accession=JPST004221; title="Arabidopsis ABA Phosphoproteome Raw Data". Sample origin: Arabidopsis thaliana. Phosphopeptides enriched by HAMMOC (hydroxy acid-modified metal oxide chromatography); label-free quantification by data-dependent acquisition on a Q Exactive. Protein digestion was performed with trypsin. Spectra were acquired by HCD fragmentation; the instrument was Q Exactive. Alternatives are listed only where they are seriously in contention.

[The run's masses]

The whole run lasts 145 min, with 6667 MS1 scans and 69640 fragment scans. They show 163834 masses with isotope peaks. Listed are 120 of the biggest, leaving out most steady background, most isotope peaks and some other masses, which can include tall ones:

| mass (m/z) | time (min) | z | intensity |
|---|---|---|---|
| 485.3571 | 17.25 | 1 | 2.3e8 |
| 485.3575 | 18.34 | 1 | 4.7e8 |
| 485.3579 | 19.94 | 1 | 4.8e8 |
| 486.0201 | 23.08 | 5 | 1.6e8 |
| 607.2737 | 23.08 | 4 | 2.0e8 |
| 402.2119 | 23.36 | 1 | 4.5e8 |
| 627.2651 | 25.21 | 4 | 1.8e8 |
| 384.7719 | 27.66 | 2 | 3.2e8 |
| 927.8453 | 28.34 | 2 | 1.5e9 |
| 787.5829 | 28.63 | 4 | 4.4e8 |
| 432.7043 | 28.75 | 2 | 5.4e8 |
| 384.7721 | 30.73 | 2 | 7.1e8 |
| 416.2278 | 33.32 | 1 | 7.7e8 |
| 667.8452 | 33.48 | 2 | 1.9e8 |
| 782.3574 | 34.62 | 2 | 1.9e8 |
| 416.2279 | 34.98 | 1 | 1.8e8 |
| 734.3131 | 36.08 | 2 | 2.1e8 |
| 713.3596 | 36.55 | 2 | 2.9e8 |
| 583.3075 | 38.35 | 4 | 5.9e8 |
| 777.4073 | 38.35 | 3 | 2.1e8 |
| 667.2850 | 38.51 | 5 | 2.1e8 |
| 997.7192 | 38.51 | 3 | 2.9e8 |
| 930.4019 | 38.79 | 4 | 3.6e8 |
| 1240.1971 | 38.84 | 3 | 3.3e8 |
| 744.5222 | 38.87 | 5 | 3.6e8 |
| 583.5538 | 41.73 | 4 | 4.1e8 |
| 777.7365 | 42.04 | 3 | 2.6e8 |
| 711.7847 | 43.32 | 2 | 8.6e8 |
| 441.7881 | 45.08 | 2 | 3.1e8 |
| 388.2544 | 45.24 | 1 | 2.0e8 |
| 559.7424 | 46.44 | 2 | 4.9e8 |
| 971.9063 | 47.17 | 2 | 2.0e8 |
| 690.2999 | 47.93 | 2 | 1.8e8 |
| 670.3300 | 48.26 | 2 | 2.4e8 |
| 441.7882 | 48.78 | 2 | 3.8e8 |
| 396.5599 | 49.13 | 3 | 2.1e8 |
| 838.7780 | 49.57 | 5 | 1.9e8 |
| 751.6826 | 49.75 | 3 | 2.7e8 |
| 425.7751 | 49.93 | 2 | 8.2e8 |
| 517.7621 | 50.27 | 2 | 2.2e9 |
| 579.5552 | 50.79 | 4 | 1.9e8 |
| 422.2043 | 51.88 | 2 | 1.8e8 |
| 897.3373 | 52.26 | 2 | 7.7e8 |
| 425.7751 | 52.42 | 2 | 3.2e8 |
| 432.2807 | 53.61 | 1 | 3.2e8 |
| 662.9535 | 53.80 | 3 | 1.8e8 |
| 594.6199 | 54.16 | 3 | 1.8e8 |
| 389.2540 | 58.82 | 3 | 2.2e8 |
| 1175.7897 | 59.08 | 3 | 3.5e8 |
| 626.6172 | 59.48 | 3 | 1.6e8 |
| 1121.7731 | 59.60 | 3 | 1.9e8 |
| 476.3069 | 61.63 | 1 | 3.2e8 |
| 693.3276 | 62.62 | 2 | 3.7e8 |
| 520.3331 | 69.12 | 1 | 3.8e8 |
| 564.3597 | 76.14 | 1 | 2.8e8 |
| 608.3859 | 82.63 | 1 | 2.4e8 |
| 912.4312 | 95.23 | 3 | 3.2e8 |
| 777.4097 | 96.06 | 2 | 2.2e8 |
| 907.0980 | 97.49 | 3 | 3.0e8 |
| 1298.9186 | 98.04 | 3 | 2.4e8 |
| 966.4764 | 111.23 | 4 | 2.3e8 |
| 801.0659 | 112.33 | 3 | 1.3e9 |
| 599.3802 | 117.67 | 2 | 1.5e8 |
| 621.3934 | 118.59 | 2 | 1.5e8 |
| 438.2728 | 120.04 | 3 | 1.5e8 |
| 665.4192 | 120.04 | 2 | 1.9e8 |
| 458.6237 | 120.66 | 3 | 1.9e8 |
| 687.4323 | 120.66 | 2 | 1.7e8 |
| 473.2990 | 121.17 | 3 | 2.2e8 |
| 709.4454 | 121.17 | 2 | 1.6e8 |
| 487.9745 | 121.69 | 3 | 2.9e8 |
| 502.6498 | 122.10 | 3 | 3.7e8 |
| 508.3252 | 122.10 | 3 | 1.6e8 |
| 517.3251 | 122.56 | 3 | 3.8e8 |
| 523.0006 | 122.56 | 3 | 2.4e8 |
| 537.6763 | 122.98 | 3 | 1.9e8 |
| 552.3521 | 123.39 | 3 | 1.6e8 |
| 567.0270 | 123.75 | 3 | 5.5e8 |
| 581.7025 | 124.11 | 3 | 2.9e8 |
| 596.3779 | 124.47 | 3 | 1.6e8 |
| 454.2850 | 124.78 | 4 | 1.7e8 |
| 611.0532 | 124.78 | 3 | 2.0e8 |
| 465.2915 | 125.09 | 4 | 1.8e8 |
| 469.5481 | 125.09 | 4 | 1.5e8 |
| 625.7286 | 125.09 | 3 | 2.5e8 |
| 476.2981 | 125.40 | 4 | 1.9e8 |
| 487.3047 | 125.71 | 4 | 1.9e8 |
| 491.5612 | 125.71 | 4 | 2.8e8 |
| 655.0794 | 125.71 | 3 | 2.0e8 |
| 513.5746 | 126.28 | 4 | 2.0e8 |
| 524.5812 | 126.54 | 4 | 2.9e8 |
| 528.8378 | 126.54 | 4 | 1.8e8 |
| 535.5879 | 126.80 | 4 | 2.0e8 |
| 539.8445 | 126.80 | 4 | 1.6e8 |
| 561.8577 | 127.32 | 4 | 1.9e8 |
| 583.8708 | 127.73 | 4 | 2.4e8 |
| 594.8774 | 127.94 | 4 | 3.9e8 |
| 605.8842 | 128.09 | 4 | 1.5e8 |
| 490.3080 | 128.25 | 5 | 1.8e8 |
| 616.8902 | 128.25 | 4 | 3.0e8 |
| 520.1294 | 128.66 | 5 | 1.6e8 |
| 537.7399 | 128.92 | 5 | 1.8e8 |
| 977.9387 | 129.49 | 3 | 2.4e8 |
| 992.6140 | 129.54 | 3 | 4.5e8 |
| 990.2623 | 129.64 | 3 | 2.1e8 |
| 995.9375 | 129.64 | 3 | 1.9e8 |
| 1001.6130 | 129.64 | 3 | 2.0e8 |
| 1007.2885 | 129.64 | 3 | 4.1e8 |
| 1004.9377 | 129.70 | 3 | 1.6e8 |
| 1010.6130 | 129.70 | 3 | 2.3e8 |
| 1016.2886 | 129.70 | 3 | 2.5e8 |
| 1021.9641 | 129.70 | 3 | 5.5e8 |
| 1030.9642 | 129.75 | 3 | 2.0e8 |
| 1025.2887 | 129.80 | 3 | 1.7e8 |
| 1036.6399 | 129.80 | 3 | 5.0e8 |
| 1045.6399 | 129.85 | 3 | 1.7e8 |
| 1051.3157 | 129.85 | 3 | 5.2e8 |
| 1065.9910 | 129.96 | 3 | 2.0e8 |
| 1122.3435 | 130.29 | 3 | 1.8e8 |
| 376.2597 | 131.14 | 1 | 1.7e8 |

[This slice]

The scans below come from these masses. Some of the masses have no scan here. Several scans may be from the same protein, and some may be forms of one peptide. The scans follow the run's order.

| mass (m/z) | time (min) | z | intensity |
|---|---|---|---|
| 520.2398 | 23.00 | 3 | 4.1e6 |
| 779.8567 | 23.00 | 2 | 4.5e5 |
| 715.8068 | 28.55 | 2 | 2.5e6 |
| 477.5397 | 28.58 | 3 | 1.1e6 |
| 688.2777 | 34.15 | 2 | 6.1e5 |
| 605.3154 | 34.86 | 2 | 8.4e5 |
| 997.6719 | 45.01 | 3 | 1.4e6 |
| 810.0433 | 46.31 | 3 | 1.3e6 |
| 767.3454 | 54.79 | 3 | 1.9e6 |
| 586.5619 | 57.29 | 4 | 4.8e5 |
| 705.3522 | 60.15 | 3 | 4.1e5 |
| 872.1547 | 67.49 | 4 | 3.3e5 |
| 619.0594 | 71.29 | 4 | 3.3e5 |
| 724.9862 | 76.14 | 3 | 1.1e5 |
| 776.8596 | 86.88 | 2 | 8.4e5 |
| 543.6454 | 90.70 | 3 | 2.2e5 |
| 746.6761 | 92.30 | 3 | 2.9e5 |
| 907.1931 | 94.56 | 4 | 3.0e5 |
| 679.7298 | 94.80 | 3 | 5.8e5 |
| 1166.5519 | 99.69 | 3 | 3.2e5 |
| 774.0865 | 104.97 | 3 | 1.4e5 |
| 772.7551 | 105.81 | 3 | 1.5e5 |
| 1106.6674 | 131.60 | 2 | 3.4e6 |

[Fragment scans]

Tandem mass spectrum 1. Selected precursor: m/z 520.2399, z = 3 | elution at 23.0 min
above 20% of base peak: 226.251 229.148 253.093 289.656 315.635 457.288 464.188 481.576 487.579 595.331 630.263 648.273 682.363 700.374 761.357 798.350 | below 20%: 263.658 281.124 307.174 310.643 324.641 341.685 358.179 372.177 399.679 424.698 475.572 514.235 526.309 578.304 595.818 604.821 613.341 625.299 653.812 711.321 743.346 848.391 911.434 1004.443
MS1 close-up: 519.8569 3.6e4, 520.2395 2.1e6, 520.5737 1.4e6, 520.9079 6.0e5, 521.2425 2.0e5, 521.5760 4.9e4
Annotated peaks: 457.288 y4; 229.148 y4++; 711.321 y6; 798.350 y7; 399.679 y7++; 911.434 y8; 625.299 y12++; 653.812 y13++; 253.093 b2; 464.188 b5; 281.124 b6++; 648.273 b7; 324.641 b7++; 761.357 b8; 848.391 b9; 424.698 b9++; 526.309 y5-H3PO4; 263.658 y5-H3PO4++; 613.341 y6-H3PO4; 307.174 y6-H3PO4++; 700.374 y7-H3PO4; 604.821 y13-H3PO4++; 630.263 b7-H2O; 315.635 b7-H2O++; 743.346 b8-H2O; 372.177 b8-H2O++; 1004.443 b11-H3PO4; 487.579 precursor-H3PO4+++; 514.235 precursor-H2O+++
Best hit: HDGPGPSLSSS(ph)PGRK
Chance of being right: 98%
Protein: Autophagy-related protein 18h (ATG18H, Q8H1Q5)

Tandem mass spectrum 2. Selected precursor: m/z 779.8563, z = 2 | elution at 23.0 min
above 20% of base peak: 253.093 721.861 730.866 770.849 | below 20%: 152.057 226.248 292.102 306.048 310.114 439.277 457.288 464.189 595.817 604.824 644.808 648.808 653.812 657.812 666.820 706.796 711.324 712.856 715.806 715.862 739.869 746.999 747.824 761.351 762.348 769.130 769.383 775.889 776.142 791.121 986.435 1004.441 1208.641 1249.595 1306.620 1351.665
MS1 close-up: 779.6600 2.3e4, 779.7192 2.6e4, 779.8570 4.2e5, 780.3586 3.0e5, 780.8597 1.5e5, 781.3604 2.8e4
Same neutral mass as scan 1, at another charge and at about the same time. Shared peaks include scan 1's b2, b5, b8, y4, y6 and y13++.
Annotated peaks: 457.288 y4; 711.324 y6; 1249.595 y12; 1306.620 y13; 653.812 y13++; 253.093 b2; 310.114 b3; 464.189 b5; 761.351 b8; 706.796 b14++; 439.277 y4-H2O; 1208.641 y13-H3PO4; 604.824 y13-H3PO4++; 644.808 y13-H2O++; 292.102 b3-H2O; 1004.441 b11-H3PO4; 657.812 b14-H3PO4++; 730.866 precursor-H3PO4++; 770.849 precursor-H2O++
Best hit: HDGPGPSLSSS(ph)PGRK
Chance of being right: 70%
Other candidates: HDGPGPSLS(ph)SSPGRK (15%); HDGPGPSLSS(ph)SPGRK (5%)
Protein: Autophagy-related protein 18h (ATG18H, Q8H1Q5)

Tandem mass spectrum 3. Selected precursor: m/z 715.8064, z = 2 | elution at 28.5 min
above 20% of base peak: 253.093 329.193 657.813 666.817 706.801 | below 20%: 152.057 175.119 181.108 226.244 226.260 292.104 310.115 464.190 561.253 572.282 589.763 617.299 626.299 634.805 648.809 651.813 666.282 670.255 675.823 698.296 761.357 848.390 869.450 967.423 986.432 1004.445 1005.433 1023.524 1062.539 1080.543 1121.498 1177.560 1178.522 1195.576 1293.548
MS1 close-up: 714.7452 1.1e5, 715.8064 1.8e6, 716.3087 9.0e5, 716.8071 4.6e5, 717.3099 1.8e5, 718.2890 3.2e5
Relative to scan 1, this peptide measures about 128.10 Da lighter. Recurring here: that scan's b2, b5, b8 and b9. Shifted by that mass, divided by the ion's charge: scan 1's y4 to 329.193 (y3 here), y7 to 670.255 (y6 here), y13++ to 589.763 (y12++ here).
Annotated peaks: 175.119 y1; 329.193 y3; 670.255 y6; 967.423 y9; 1121.498 y11; 1178.522 y12; 589.763 y12++; 1293.548 y13; 253.093 b2; 310.115 b3; 464.190 b5; 761.357 b8; 848.390 b9; 572.282 y6-H3PO4; 869.450 y9-H3PO4; 1023.524 y11-H3PO4; 1080.543 y12-H3PO4; 1195.576 y13-H3PO4; 292.104 b3-H2O; 1004.445 b11-H3PO4; 666.817 precursor-H3PO4++; 706.801 precursor-H2O++
Best hit: HDGPGPSLSSS(ph)PGR
Chance of being right: 95%
Protein: Autophagy-related protein 18h (ATG18H, Q8H1Q5)

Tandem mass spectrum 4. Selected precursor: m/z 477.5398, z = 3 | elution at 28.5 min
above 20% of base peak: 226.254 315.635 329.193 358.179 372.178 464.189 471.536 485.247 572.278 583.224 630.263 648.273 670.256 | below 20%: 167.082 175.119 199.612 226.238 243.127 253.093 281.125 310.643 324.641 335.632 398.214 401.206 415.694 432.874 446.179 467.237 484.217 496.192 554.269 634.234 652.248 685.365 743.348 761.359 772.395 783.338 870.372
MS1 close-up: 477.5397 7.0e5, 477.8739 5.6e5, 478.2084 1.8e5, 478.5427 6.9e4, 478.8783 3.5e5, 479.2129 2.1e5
Same neutral mass as scan 3, at another charge and at about the same time. Shared peaks include scan 3's b2, b5, b8, y1, y3 and y6.
Annotated peaks: 175.119 y1; 329.193 y3; 496.192 y4; 583.224 y5; 670.256 y6; 335.632 y6++; 783.338 y7; 870.372 y8; 484.217 y9++; 253.093 b2; 464.189 b5; 281.125 b6++; 648.273 b7; 324.641 b7++; 761.359 b8; 398.214 y4-H3PO4; 199.612 y4-H3PO4++; 485.247 y5-H3PO4; 243.127 y5-H3PO4++; 572.278 y6-H3PO4; 652.248 y6-H2O; 685.365 y7-H3PO4; 772.395 y8-H3PO4; 446.179 b5-H2O; 630.263 b7-H2O; 315.635 b7-H2O++; 743.348 b8-H2O; 372.178 b8-H2O++; 415.694 b9-H2O++; 471.536 precursor-H2O+++
Best hit: HDGPGPSLSSS(ph)PGR
Chance of being right: 99%
Protein: Autophagy-related protein 18h (ATG18H, Q8H1Q5)

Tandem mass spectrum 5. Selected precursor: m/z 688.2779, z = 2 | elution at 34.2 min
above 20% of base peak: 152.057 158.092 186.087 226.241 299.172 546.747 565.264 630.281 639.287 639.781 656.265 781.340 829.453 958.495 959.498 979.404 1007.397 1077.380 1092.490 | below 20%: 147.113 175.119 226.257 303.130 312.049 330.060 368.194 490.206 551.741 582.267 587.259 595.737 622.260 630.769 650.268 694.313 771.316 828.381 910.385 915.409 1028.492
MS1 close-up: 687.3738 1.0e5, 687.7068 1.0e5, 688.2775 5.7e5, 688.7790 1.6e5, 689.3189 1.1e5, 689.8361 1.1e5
Annotated peaks: 147.113 y1; 565.264 y5; 694.313 y6; 781.340 y7; 910.385 y8; 1077.380 y9; 595.737 y10++; 186.087 b2; 299.172 b3; 979.404 y9-H3PO4; 490.206 y9-H3PO4++; 1092.490 y10-H3PO4; 546.747 y10-H3PO4++; 582.267 y11-H3PO4++; 368.194 b4-H3PO4; 158.092 a2; 639.287 precursor-H3PO4++
Best hit: NALS(ph)ESEGDM(ox)VK
Chance of being right: 99%
Protein: Polyprotein of EF-Ts, chloroplastic (PETs, Q9SZD6)

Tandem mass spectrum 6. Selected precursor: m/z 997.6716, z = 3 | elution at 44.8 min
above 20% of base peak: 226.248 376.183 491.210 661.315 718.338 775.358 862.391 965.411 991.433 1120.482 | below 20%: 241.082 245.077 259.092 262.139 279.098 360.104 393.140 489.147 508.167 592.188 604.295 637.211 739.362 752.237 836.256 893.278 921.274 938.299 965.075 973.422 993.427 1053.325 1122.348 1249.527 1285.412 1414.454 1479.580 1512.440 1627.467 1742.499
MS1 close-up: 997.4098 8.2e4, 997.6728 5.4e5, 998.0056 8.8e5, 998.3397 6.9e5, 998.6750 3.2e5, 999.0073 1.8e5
Annotated peaks: 262.139 y2; 376.183 y3; 491.210 y4; 604.295 y5; 661.315 y6; 718.338 y7; 775.358 y8; 862.391 y9; 991.433 y10; 1120.482 y11; 1249.527 y12; 1479.580 y14; 279.098 b2; 393.140 b3; 508.167 b4; 637.211 b5; 752.237 b6; 938.299 b8; 1053.325 b9; 1512.440 b12; 1627.467 b13; 1742.499 b14; 973.422 y10-H2O; 921.274 b8-NH3; 1122.348 b10-H3PO4; 1285.412 b11-H3PO4; 241.082 internal-EE-H2O; 245.077 internal-DE; 259.092 internal-EE; 360.104 internal-DED; 489.147 internal-EDDE
Best hit: YDNDEDGEDS(ph)YEDDEEESGGGIDNDK
Chance of being right: 98%
Protein: Btz domain-containing protein (AN1_LOCUS1659, A0A654EC30)

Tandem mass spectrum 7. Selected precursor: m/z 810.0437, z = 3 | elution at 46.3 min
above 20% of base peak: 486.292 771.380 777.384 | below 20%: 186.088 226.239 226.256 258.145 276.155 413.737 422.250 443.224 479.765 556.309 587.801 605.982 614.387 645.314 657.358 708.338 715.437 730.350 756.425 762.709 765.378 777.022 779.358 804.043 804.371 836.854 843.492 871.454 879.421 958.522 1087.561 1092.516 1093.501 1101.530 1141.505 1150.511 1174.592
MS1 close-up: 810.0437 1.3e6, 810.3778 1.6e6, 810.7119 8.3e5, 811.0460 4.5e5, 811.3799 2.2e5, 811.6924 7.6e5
Annotated peaks: 276.155 y2; 486.292 y4; 614.387 y5; 715.437 y6; 843.492 y7; 422.250 y7++; 958.522 y8; 479.765 y8++; 1087.561 y9; 1174.592 y10; 587.801 y10++; 645.314 y11++; 836.854 y14++; 1093.501 y19++; 1150.511 y20++; 443.224 b4; 556.309 b5; 657.358 b6; 756.425 b7; 871.454 b8; 1141.505 b20++; 258.145 y2-H2O; 413.737 y7-NH3++; 730.350 y13-H3PO4++; 1101.530 y20-H3PO4++; 1092.516 b20-H3PO4++; 777.384 precursor-H3PO4+++; 804.043 precursor-H2O+++; 804.371 precursor-NH3+++; 186.088 internal-NA
Best hit: KNAELTVDTS(ph)DSEDQTKPLEK
Chance of being right: 70%
Other candidates: KNAELTVDT(ph)SDSEDQTKPLEK (30%)
Protein: Autophagy-related protein 18h (ATG18H, Q8H1Q5)

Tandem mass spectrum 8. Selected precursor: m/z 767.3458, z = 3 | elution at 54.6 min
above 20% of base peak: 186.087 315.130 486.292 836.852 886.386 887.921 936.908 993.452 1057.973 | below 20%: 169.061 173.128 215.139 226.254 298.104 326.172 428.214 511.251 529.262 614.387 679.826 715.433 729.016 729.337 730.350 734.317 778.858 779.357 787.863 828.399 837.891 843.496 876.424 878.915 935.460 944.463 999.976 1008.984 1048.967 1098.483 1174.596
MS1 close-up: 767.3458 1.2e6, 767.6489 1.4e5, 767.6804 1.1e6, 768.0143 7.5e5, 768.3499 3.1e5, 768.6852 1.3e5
Annotated peaks: 486.292 y4; 614.387 y5; 715.433 y6; 843.496 y7; 1174.596 y10; 836.852 y14++; 886.386 y15++; 936.908 y16++; 993.452 y17++; 1057.973 y18++; 186.087 b2; 315.130 b3; 428.214 b4; 529.262 b5; 679.826 y12-H3PO4++; 730.350 y13-H3PO4++; 787.863 y14-H3PO4++; 887.921 y16-H3PO4++; 944.463 y17-H3PO4++; 1008.984 y18-H3PO4++; 1048.967 y18-H2O++; 169.061 b2-NH3; 298.104 b3-NH3; 511.251 b5-H2O; 215.139 internal-LT
Best hit: NAELTVDTS(ph)DSEDQTKPLEK
Chance of being right: 85%
Other candidates: NAELTVDT(ph)SDSEDQTKPLEK (10%); NAELTVDTSDS(ph)EDQTKPLEK (5%)
Protein: Autophagy-related protein 18h (ATG18H, Q8H1Q5)

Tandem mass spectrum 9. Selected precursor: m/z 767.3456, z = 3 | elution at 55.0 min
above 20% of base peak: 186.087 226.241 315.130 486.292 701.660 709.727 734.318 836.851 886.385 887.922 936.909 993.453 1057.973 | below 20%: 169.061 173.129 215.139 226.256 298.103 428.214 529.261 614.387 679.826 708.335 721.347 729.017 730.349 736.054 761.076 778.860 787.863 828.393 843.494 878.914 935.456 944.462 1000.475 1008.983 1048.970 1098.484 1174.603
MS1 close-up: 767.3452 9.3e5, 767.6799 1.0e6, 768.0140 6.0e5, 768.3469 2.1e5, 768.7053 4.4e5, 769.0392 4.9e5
Same precursor as scan 8 and at about the same time. The peaks in common include that scan's y5, y7, y10, y14++, y15++, y16++, y17++ and y18++.
Annotated peaks: 486.292 y4; 614.387 y5; 843.494 y7; 1174.603 y10; 836.851 y14++; 886.385 y15++; 936.909 y16++; 993.453 y17++; 1057.973 y18++; 186.087 b2; 315.130 b3; 428.214 b4; 529.261 b5; 679.826 y12-H3PO4++; 730.349 y13-H3PO4++; 787.863 y14-H3PO4++; 887.922 y16-H3PO4++; 944.462 y17-H3PO4++; 1008.983 y18-H3PO4++; 1048.970 y18-H2O++; 169.061 b2-NH3; 298.103 b3-NH3; 215.139 internal-LT
Best hit: NAELTVDTS(ph)DSEDQTKPLEK
Chance of being right: 80%
Other candidates: NAELTVDTSDS(ph)EDQTKPLEK (10%); NAELTVDT(ph)SDSEDQTKPLEK (5%)
Protein: Autophagy-related protein 18h (ATG18H, Q8H1Q5)

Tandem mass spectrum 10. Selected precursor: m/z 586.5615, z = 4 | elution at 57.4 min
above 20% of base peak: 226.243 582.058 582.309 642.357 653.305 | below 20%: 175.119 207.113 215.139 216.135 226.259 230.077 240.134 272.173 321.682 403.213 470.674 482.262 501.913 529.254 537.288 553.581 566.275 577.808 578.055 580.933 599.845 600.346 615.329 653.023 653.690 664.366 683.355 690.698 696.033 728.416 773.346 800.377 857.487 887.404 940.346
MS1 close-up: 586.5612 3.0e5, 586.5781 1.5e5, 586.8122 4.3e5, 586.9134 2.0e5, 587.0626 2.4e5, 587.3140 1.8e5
Annotated peaks: 175.119 y1; 642.357 y5; 321.682 y5++; 857.487 y7; 599.845 y10++; 664.366 y11++; 728.416 y12++; 615.329 y15+++; 653.023 y16+++; 696.033 y17+++; 240.134 b2-H2O; 482.262 b4-H2O; 582.058 precursor-H2O++++; 582.309 precursor-NH3++++; 216.135 internal-SK; 600.346 y10++ iso1
Best hit: EKEIEMQKEDLLSKPEQIR
Chance of being right: 99%
Protein: Polyprotein of EF-Ts, chloroplastic (PETs, Q9SZD6)

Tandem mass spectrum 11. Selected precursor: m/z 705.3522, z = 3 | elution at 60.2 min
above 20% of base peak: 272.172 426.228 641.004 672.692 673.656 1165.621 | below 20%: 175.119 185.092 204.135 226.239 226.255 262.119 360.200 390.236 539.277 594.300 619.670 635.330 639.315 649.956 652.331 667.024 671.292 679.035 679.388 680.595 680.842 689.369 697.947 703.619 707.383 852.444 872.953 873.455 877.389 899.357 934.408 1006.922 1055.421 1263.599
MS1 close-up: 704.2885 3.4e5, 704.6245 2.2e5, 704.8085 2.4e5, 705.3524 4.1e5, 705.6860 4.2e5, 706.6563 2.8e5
Annotated peaks: 175.119 y1; 272.172 y2; 1263.599 y11; 426.228 b8++; 539.277 b10++; 639.315 b12++; 1165.621 y11-H3PO4; 360.200 b7-NH3++; 872.953 b17-H3PO4++; 672.692 precursor-H3PO4+++; 873.455 b17-H3PO4++ iso1
Best hit: RRPAGTPDPEAEVVSLS(ph)PR
Chance of being right: 80%
Other candidates: RRPAGTPDPEAEVVS(ph)LSPR (5%)
Protein: Protein indeterminate-domain 14 (IDD14, Q9C9X7)

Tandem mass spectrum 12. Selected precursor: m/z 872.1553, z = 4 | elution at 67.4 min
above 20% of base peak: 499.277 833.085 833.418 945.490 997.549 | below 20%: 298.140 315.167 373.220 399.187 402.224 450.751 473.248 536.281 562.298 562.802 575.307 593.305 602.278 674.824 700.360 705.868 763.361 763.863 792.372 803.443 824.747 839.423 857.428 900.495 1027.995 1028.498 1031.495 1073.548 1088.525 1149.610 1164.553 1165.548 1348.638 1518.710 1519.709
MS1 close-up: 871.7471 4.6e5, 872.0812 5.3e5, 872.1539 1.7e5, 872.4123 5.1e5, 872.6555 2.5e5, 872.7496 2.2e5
Annotated peaks: 945.490 y9; 473.248 y9++; 1073.548 y10; 700.360 y13++; 602.278 b6; 1027.995 y19-H3PO4++; 298.140 b3-H2O; 399.187 b4-H2O; 1028.498 y19-H3PO4++ iso1
Best hit: (ac)-ATTTNATTTATQQQTQTQS(ph)PTQQPSAEELATK
Chance of being right: 35%
Other candidates: none of these (65%)
Protein: F16P17.2 protein (At1g62870, Q9LQ19), if the peptide is right

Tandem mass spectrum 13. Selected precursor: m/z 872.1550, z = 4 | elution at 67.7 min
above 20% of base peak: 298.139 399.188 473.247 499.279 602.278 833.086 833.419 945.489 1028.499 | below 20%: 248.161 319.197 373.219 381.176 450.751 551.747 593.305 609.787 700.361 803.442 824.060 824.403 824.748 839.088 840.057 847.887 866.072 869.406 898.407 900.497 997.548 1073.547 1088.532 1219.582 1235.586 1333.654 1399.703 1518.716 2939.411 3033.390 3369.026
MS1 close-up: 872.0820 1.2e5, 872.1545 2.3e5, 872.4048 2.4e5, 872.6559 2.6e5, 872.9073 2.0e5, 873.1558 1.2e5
Annotated peaks: 248.161 y2; 319.197 y3; 945.489 y9; 473.247 y9++; 1073.547 y10; 1399.703 y13; 700.361 y13++; 847.887 y15++; 898.407 y16++; 602.278 b6; 298.139 b3-H2O; 399.188 b4-H2O
Best hit: (ac)-ATTTNATTTATQQQTQTQS(ph)PTQQPSAEELATK
Chance of being right: 85%
Other candidates: none of these (15%)
Protein: F16P17.2 protein (At1g62870, Q9LQ19)

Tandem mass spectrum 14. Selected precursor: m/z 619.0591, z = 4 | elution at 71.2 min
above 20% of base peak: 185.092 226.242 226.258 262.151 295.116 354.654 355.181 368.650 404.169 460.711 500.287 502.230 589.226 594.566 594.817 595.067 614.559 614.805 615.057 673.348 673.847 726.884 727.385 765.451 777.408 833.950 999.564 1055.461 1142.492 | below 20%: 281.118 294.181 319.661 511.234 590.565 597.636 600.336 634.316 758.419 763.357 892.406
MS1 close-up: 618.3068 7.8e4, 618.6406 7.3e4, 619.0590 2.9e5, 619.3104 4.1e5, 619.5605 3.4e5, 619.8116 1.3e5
Annotated peaks: 294.181 y2; 765.451 y7; 999.564 y9; 500.287 y9++; 726.884 y13++; 777.408 y14++; 833.950 y15++; 589.226 b5; 295.116 b5++; 368.650 b6++; 404.169 b7++; 460.711 b8++; 511.234 b9++; 319.661 b6-H3PO4++; 355.181 b7-H3PO4++; 502.230 b9-H2O++; 594.566 precursor-H3PO4++++; 614.559 precursor-H2O++++; 614.805 precursor-NH3++++; 594.817 precursor-H3PO4++++ iso1; 595.067 precursor-H3PO4++++ iso2; 615.057 precursor-NH3++++ iso1; 727.385 y13++ iso1
Best hit: RGS(ph)AHFALTPNQNPHTGIVTFK
Chance of being right: 90%
Protein: Autophagy-related protein 18h (ATG18H, Q8H1Q5)

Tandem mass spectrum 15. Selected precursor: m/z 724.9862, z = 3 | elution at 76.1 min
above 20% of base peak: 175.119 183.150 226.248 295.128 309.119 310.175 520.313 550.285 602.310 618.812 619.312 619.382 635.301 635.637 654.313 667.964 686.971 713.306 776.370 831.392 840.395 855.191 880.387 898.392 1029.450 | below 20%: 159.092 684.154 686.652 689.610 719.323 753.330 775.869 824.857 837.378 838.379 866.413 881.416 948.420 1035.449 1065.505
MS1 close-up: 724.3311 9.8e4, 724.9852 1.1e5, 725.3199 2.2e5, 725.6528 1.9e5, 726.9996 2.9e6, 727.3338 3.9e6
Annotated peaks: 310.175 y2; 520.313 y4; 619.382 y5; 602.310 y10++; 824.857 y13++; 667.964 y17+++; 686.971 y18+++; 775.869 y13-H3PO4++; 309.119 b4-NH3; 159.092 imm W; 776.370 y13-H3PO4++ iso1
Best hit: NGPGAQS(ph)YDWSSSHVPLYK
Chance of being right: 45%
Other candidates: NGPGAQSYDWSS(ph)SHVPLYK (15%); NGPGAQSYDWSSS(ph)HVPLYK (15%); NGPGAQSYDWS(ph)SSHVPLYK (10%); none of these (15%)
Protein: Autophagy-related protein 18h (ATG18H, Q8H1Q5)

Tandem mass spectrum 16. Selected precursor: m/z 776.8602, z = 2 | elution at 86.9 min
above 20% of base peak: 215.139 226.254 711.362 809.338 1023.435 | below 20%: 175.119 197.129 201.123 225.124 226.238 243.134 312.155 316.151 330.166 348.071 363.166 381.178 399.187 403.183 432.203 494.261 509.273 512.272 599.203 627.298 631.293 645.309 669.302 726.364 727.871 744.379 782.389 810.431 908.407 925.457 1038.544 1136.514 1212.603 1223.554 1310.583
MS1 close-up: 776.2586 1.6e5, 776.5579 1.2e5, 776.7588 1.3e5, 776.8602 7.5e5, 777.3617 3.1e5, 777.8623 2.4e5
Annotated peaks: 175.119 y1; 432.203 y3; 599.203 y4; 809.338 y6; 908.407 y7; 1023.435 y8; 1136.514 y9; 1223.554 y10; 1310.583 y11; 243.134 b2; 330.166 b3; 645.309 b6; 744.379 b7; 711.362 y6-H3PO4; 810.431 y7-H3PO4; 925.457 y8-H3PO4; 1038.544 y9-H3PO4; 1212.603 y11-H3PO4; 225.124 b2-H2O; 312.155 b3-H2O; 399.187 b4-H2O; 512.272 b5-H2O; 627.298 b6-H2O; 726.364 b7-H2O; 215.139 a2; 727.871 precursor-H3PO4++; 197.129 internal-VP; 201.123 internal-IS; 316.151 internal-SLD; 403.183 internal-SSLD
Best hit: EISSLDVPLS(ph)PC(cam)R
Chance of being right: 99%
Protein: Symplekin (AXX17_At1g27980, A0A178WK22)

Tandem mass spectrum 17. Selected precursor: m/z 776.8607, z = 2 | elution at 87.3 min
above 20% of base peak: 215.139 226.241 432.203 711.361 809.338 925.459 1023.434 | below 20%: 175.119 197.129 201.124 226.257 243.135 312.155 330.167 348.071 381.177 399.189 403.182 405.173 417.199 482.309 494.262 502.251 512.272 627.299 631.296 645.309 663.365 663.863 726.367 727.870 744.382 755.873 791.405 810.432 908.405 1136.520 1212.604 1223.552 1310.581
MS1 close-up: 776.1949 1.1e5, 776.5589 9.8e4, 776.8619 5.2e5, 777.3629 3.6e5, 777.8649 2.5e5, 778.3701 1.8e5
The same precursor as scan 16 and at about the same time. The peaks in common include scan 16's y1, y3, y6, y7, y8, y9, y10 and y11.
Annotated peaks: 175.119 y1; 432.203 y3; 809.338 y6; 405.173 y6++; 908.405 y7; 1023.434 y8; 1136.520 y9; 1223.552 y10; 1310.581 y11; 243.135 b2; 330.167 b3; 417.199 b4; 645.309 b6; 744.382 b7; 711.361 y6-H3PO4; 810.432 y7-H3PO4; 925.459 y8-H3PO4; 1212.604 y11-H3PO4; 312.155 b3-H2O; 399.189 b4-H2O; 512.272 b5-H2O; 627.299 b6-H2O; 726.367 b7-H2O; 215.139 a2; 727.870 precursor-H3PO4++; 197.129 internal-VP; 201.124 internal-IS; 403.182 internal-SSLD
Best hit: EISSLDVPLS(ph)PC(cam)R
Chance of being right: 99%
Protein: Symplekin (AXX17_At1g27980, A0A178WK22)

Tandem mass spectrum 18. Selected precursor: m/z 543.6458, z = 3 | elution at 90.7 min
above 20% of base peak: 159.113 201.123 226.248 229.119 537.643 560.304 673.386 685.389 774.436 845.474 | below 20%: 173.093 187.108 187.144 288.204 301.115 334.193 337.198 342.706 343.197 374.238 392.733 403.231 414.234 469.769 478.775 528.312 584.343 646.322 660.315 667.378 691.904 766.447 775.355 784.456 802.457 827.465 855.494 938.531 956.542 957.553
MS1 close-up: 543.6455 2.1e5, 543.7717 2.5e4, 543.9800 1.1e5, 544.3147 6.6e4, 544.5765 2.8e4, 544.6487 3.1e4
Annotated peaks: 374.238 y3; 560.304 y5; 673.386 y6; 337.198 y6++; 774.436 y7; 845.474 y8; 229.119 b2; 584.343 b5; 685.389 b6; 343.197 b6++; 784.456 b7; 392.733 b7++; 855.494 b8; 956.542 b9; 478.775 b9++; 827.465 y8-H2O; 414.234 y8-H2O++; 691.904 y13-H2O++; 667.378 b6-H2O; 334.193 b6-H2O++; 766.447 b7-H2O; 938.531 b9-H2O; 469.769 b9-H2O++; 201.123 a2; 537.643 precursor-H2O+++; 173.093 internal-AT; 301.115 internal-GEN; 957.553 b9 iso1
Best hit: DLVKQTVATLGENIK
Chance of being right: 99%
Protein: Polyprotein of EF-Ts, chloroplastic (PETs, Q9SZD6)

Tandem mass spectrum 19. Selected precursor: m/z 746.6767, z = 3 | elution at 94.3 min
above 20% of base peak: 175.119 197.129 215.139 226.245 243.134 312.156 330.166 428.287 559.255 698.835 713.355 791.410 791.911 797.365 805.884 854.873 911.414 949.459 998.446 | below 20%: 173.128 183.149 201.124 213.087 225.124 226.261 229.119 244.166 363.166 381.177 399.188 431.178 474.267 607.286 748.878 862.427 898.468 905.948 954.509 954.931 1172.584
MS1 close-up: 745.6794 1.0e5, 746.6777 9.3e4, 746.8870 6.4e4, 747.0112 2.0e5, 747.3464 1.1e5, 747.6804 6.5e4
Relative to scan 17, the neutral mass is about 685.30 Da heavier. Recurring here: that scan's b2, b3 and y1.
Annotated peaks: 175.119 y1; 474.267 y4; 559.255 y9++; 797.365 y13++; 854.873 y14++; 911.414 y15++; 954.931 y16++; 998.446 y17++; 243.134 b2; 330.166 b3; 954.509 b9; 698.835 y12-H3PO4++; 805.884 y14-H3PO4++; 862.427 y15-H3PO4++; 905.948 y16-H3PO4++; 949.459 y17-H3PO4++; 225.124 b2-H2O; 312.156 b3-H2O; 399.188 b4-H2O; 215.139 a2; 173.128 internal-IS-CO; 197.129 internal-VP; 201.124 internal-IS; 229.119 internal-LD
Best hit: EISSLDVPLS(ph)PC(cam)RDDEGIR
Chance of being right: 99%
Protein: Symplekin (AXX17_At1g27980, A0A178WK22)

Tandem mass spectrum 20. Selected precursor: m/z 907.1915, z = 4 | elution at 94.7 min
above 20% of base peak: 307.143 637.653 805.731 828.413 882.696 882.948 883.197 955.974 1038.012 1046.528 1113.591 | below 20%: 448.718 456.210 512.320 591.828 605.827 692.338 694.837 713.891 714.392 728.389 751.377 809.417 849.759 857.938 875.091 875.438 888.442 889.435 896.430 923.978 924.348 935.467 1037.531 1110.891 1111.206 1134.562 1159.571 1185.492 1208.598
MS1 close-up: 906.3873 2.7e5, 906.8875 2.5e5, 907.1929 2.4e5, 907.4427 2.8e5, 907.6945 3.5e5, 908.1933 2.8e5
Annotated peaks: 935.467 y8; 828.413 y15++; 955.974 y18++; 637.653 y18+++; 1159.571 y21++; 805.731 y22+++; 512.320 b5; 923.978 y18-CH4SO++; 1113.591 b12-H3PO4; 605.827 b13-H3PO4++; 809.417 b16-H3PO4++; 857.938 b17-H3PO4++; 882.696 precursor-H3PO4++++; 882.948 precursor-H3PO4++++ iso1; 883.197 precursor-H3PO4++++ iso2
Best hit: KNVAVSSLSSAS(ph)PPFYPSAPSSNVVHGIQVSM(ox)ER
Chance of being right: 20%
Other candidates: KNVAVS(ph)SLSSASPPFYPSAPSSNVVHGIQVSM(ox)ER (10%); KNVAVSS(ph)LSSASPPFYPSAPSSNVVHGIQVSM(ox)ER (10%); KNVAVSSLS(ph)SASPPFYPSAPSSNVVHGIQVSM(ox)ER (10%); none of these (50%)
Protein: Btz domain-containing protein (AN1_LOCUS1659, A0A654EC30), if the peptide is right

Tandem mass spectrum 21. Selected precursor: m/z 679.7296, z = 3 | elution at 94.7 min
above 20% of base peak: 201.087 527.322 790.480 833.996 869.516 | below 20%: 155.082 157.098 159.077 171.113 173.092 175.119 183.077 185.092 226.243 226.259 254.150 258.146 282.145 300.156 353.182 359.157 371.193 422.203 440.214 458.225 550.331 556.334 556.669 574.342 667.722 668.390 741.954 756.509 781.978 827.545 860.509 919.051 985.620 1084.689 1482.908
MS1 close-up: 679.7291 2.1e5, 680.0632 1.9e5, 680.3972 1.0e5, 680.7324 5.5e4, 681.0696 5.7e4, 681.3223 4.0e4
Annotated peaks: 175.119 y1; 756.509 y6; 827.545 y7; 985.620 y9; 1084.689 y10; 1482.908 y14; 741.954 y14++; 790.480 y15++; 833.996 y16++; 869.516 y17++; 919.051 y18++; 201.087 b2; 300.156 b3; 371.193 b4; 458.225 b5; 860.509 y17-H2O++; 183.077 b2-H2O; 282.145 b3-H2O; 353.182 b4-H2O; 440.214 b5-H2O; 173.092 a2; 157.098 internal-SP-CO; 159.077 internal-AS; 171.113 internal-AV; 185.092 internal-SP; 258.146 internal-VAS
Best hit: EAVASPPTTVVSAALVKQLR
Chance of being right: 99%
Protein: Polyprotein of EF-Ts, chloroplastic (PETs, Q9SZD6)

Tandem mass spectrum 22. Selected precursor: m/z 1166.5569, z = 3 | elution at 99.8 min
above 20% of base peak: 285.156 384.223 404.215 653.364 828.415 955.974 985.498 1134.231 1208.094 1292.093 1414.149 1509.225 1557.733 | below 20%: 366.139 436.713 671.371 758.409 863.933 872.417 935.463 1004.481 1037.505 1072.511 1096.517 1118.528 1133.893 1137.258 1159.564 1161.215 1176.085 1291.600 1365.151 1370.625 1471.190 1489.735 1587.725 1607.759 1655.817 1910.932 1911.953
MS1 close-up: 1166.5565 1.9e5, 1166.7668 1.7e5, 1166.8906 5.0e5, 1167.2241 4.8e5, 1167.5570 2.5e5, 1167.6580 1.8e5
Annotated peaks: 935.463 y8; 1072.511 y9; 1655.817 y15; 828.415 y15++; 863.933 y16++; 1910.932 y18; 955.974 y18++; 1037.505 y19++; 1159.564 y21++; 1208.094 y22++; 1291.600 y23++; 1370.625 y25++; 1414.149 y26++; 1557.733 y29++; 285.156 b3; 384.223 b4; 671.371 b7; 758.409 b8; 1587.725 b15; 1365.151 y26-H3PO4++; 653.364 b7-H2O; 985.498 b11-H3PO4; 1489.735 b15-H3PO4; 1133.893 precursor-H3PO4+++; 1134.231 precursor-H3PO4+++ iso1; 1292.093 y23++ iso1
Best hit: NVAVSSLSSAS(ph)PPFYPSAPSSNVVHGIQVSM(ox)ER
Chance of being right: 85%
Other candidates: none of these (15%)
Protein: Btz domain-containing protein (AN1_LOCUS1659, A0A654EC30)

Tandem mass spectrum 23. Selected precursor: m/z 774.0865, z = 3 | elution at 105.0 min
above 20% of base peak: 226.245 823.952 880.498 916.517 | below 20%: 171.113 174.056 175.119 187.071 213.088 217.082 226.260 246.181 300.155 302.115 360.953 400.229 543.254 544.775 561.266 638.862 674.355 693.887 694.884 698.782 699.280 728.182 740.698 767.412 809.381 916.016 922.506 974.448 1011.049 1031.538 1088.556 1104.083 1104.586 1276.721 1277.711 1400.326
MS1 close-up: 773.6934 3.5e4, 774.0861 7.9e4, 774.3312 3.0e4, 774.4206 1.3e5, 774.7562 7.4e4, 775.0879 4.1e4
Annotated peaks: 246.181 y2; 1276.721 y11; 638.862 y11++; 767.412 y13++; 823.952 y14++; 880.498 y15++; 916.016 y16++; 1011.049 y17++; 1104.083 y19++; 171.113 b2; 300.155 b3; 561.266 b5; 674.355 b6; 693.887 y12-H2O++; 543.254 b5-H2O; 187.071 internal-GE; 916.517 y16++ iso1; 1104.586 y19++ iso1
Best hit: LGEW(kyn)ALLEQPYIKDDSVLVK
Chance of being right: 40%
Other candidates: none of these (60%)
Protein: Polyprotein of EF-Ts, chloroplastic (PETs, Q9SZD6), if the peptide is right

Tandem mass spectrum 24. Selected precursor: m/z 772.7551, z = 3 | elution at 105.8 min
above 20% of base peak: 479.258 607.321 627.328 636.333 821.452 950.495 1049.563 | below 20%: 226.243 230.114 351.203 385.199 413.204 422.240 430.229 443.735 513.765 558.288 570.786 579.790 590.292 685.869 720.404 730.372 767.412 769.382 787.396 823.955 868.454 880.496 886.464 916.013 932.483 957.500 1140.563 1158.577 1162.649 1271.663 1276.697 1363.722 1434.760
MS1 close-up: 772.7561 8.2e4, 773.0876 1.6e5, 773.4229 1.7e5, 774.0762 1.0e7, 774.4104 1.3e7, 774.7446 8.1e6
Annotated peaks: 767.412 y13++; 823.955 y14++; 880.496 y15++; 916.013 y16++
Best hit: LGEWALLEQPYIKDDSVLVK
Chance of being right: 90%
Protein: Polyprotein of EF-Ts, chloroplastic (PETs, Q9SZD6)

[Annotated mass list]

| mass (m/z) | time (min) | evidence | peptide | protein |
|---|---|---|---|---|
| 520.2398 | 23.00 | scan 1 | HDGPGPSLSSS(ph)PGRK | ATG18H |
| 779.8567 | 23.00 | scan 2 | HDGPGPSLSSS(ph)PGRK (site uncertain) | ATG18H |
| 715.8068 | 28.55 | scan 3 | HDGPGPSLSSS(ph)PGR | ATG18H |
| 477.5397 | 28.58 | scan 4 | HDGPGPSLSSS(ph)PGR | ATG18H |
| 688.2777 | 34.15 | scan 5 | NALS(ph)ESEGDM(ox)VK | PETs |
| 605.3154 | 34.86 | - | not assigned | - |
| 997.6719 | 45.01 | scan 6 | YDNDEDGEDS(ph)YEDDEEESGGGIDNDK | Btz domain-containing protein (A0A654EC30) |
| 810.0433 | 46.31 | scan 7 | KNAELTVDTS(ph)DSEDQTKPLEK (site uncertain) | ATG18H |
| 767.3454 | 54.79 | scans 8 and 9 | NAELTVDTS(ph)DSEDQTKPLEK (site uncertain) | ATG18H |
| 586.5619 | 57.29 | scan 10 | EKEIEMQKEDLLSKPEQIR | PETs |
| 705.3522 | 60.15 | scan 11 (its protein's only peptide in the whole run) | RRPAGTPDPEAEVVSLS(ph)PR (site uncertain) | IDD14 (rests on one peptide) |
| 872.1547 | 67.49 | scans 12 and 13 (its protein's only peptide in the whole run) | (ac)-ATTTNATTTATQQQTQTQS(ph)PTQQPSAEELATK | F16P17.2 protein (Q9LQ19) (rests on one peptide) |
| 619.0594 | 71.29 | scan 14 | RGS(ph)AHFALTPNQNPHTGIVTFK | ATG18H |
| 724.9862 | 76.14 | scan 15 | NGPGAQS(ph)YDWSSSHVPLYK (site uncertain) | ATG18H |
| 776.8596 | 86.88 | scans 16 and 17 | EISSLDVPLS(ph)PC(cam)R | Symplekin (A0A178WK22) |
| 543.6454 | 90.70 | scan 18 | DLVKQTVATLGENIK | PETs |
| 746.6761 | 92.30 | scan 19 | EISSLDVPLS(ph)PC(cam)RDDEGIR | Symplekin (A0A178WK22) |
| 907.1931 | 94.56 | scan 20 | KNVAVSSLSSAS(ph)PPFYPSAPSSNVVHGIQVSM(ox)ER (only a guess) | Btz domain-containing protein (A0A654EC30), if the peptide is right |
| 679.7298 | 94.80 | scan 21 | EAVASPPTTVVSAALVKQLR | PETs |
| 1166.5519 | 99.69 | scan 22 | NVAVSSLSSAS(ph)PPFYPSAPSSNVVHGIQVSM(ox)ER | Btz domain-containing protein (A0A654EC30) |
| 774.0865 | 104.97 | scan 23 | LGEW(kyn)ALLEQPYIKDDSVLVK (only a guess) | PETs, if the peptide is right |
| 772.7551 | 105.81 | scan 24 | LGEWALLEQPYIKDDSVLVK | PETs |
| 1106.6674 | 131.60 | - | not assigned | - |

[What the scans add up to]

- Scans 1, 2, 3, 4, 7, 8, 9, 14 and 15: 6 peptides of Autophagy-related protein 18h (ATG18H, Q8H1Q5). These scans cover residues 332-346, 418-436, 648-668 and 788-809 of its 927 residues.
- Scans 5, 10, 18, 21 and 24: 5 peptides of Polyprotein of EF-Ts, chloroplastic (PETs, Q9SZD6). These scans cover residues 540-551, 638-656, 747-766 and 906-940 of its 953 residues. Scan 23 may belong here too.
- Scans 6 and 22: 2 peptides of Btz domain-containing protein (AN1_LOCUS1659, A0A654EC30). These scans cover residues 61-86 and 274-306 of its 619 residues. Scan 20 may belong here too.
- Scans 16, 17 and 19: 2 peptides of Symplekin (AXX17_At1g27980, A0A178WK22). These scans cover residues 632-650 of its 1326 residues.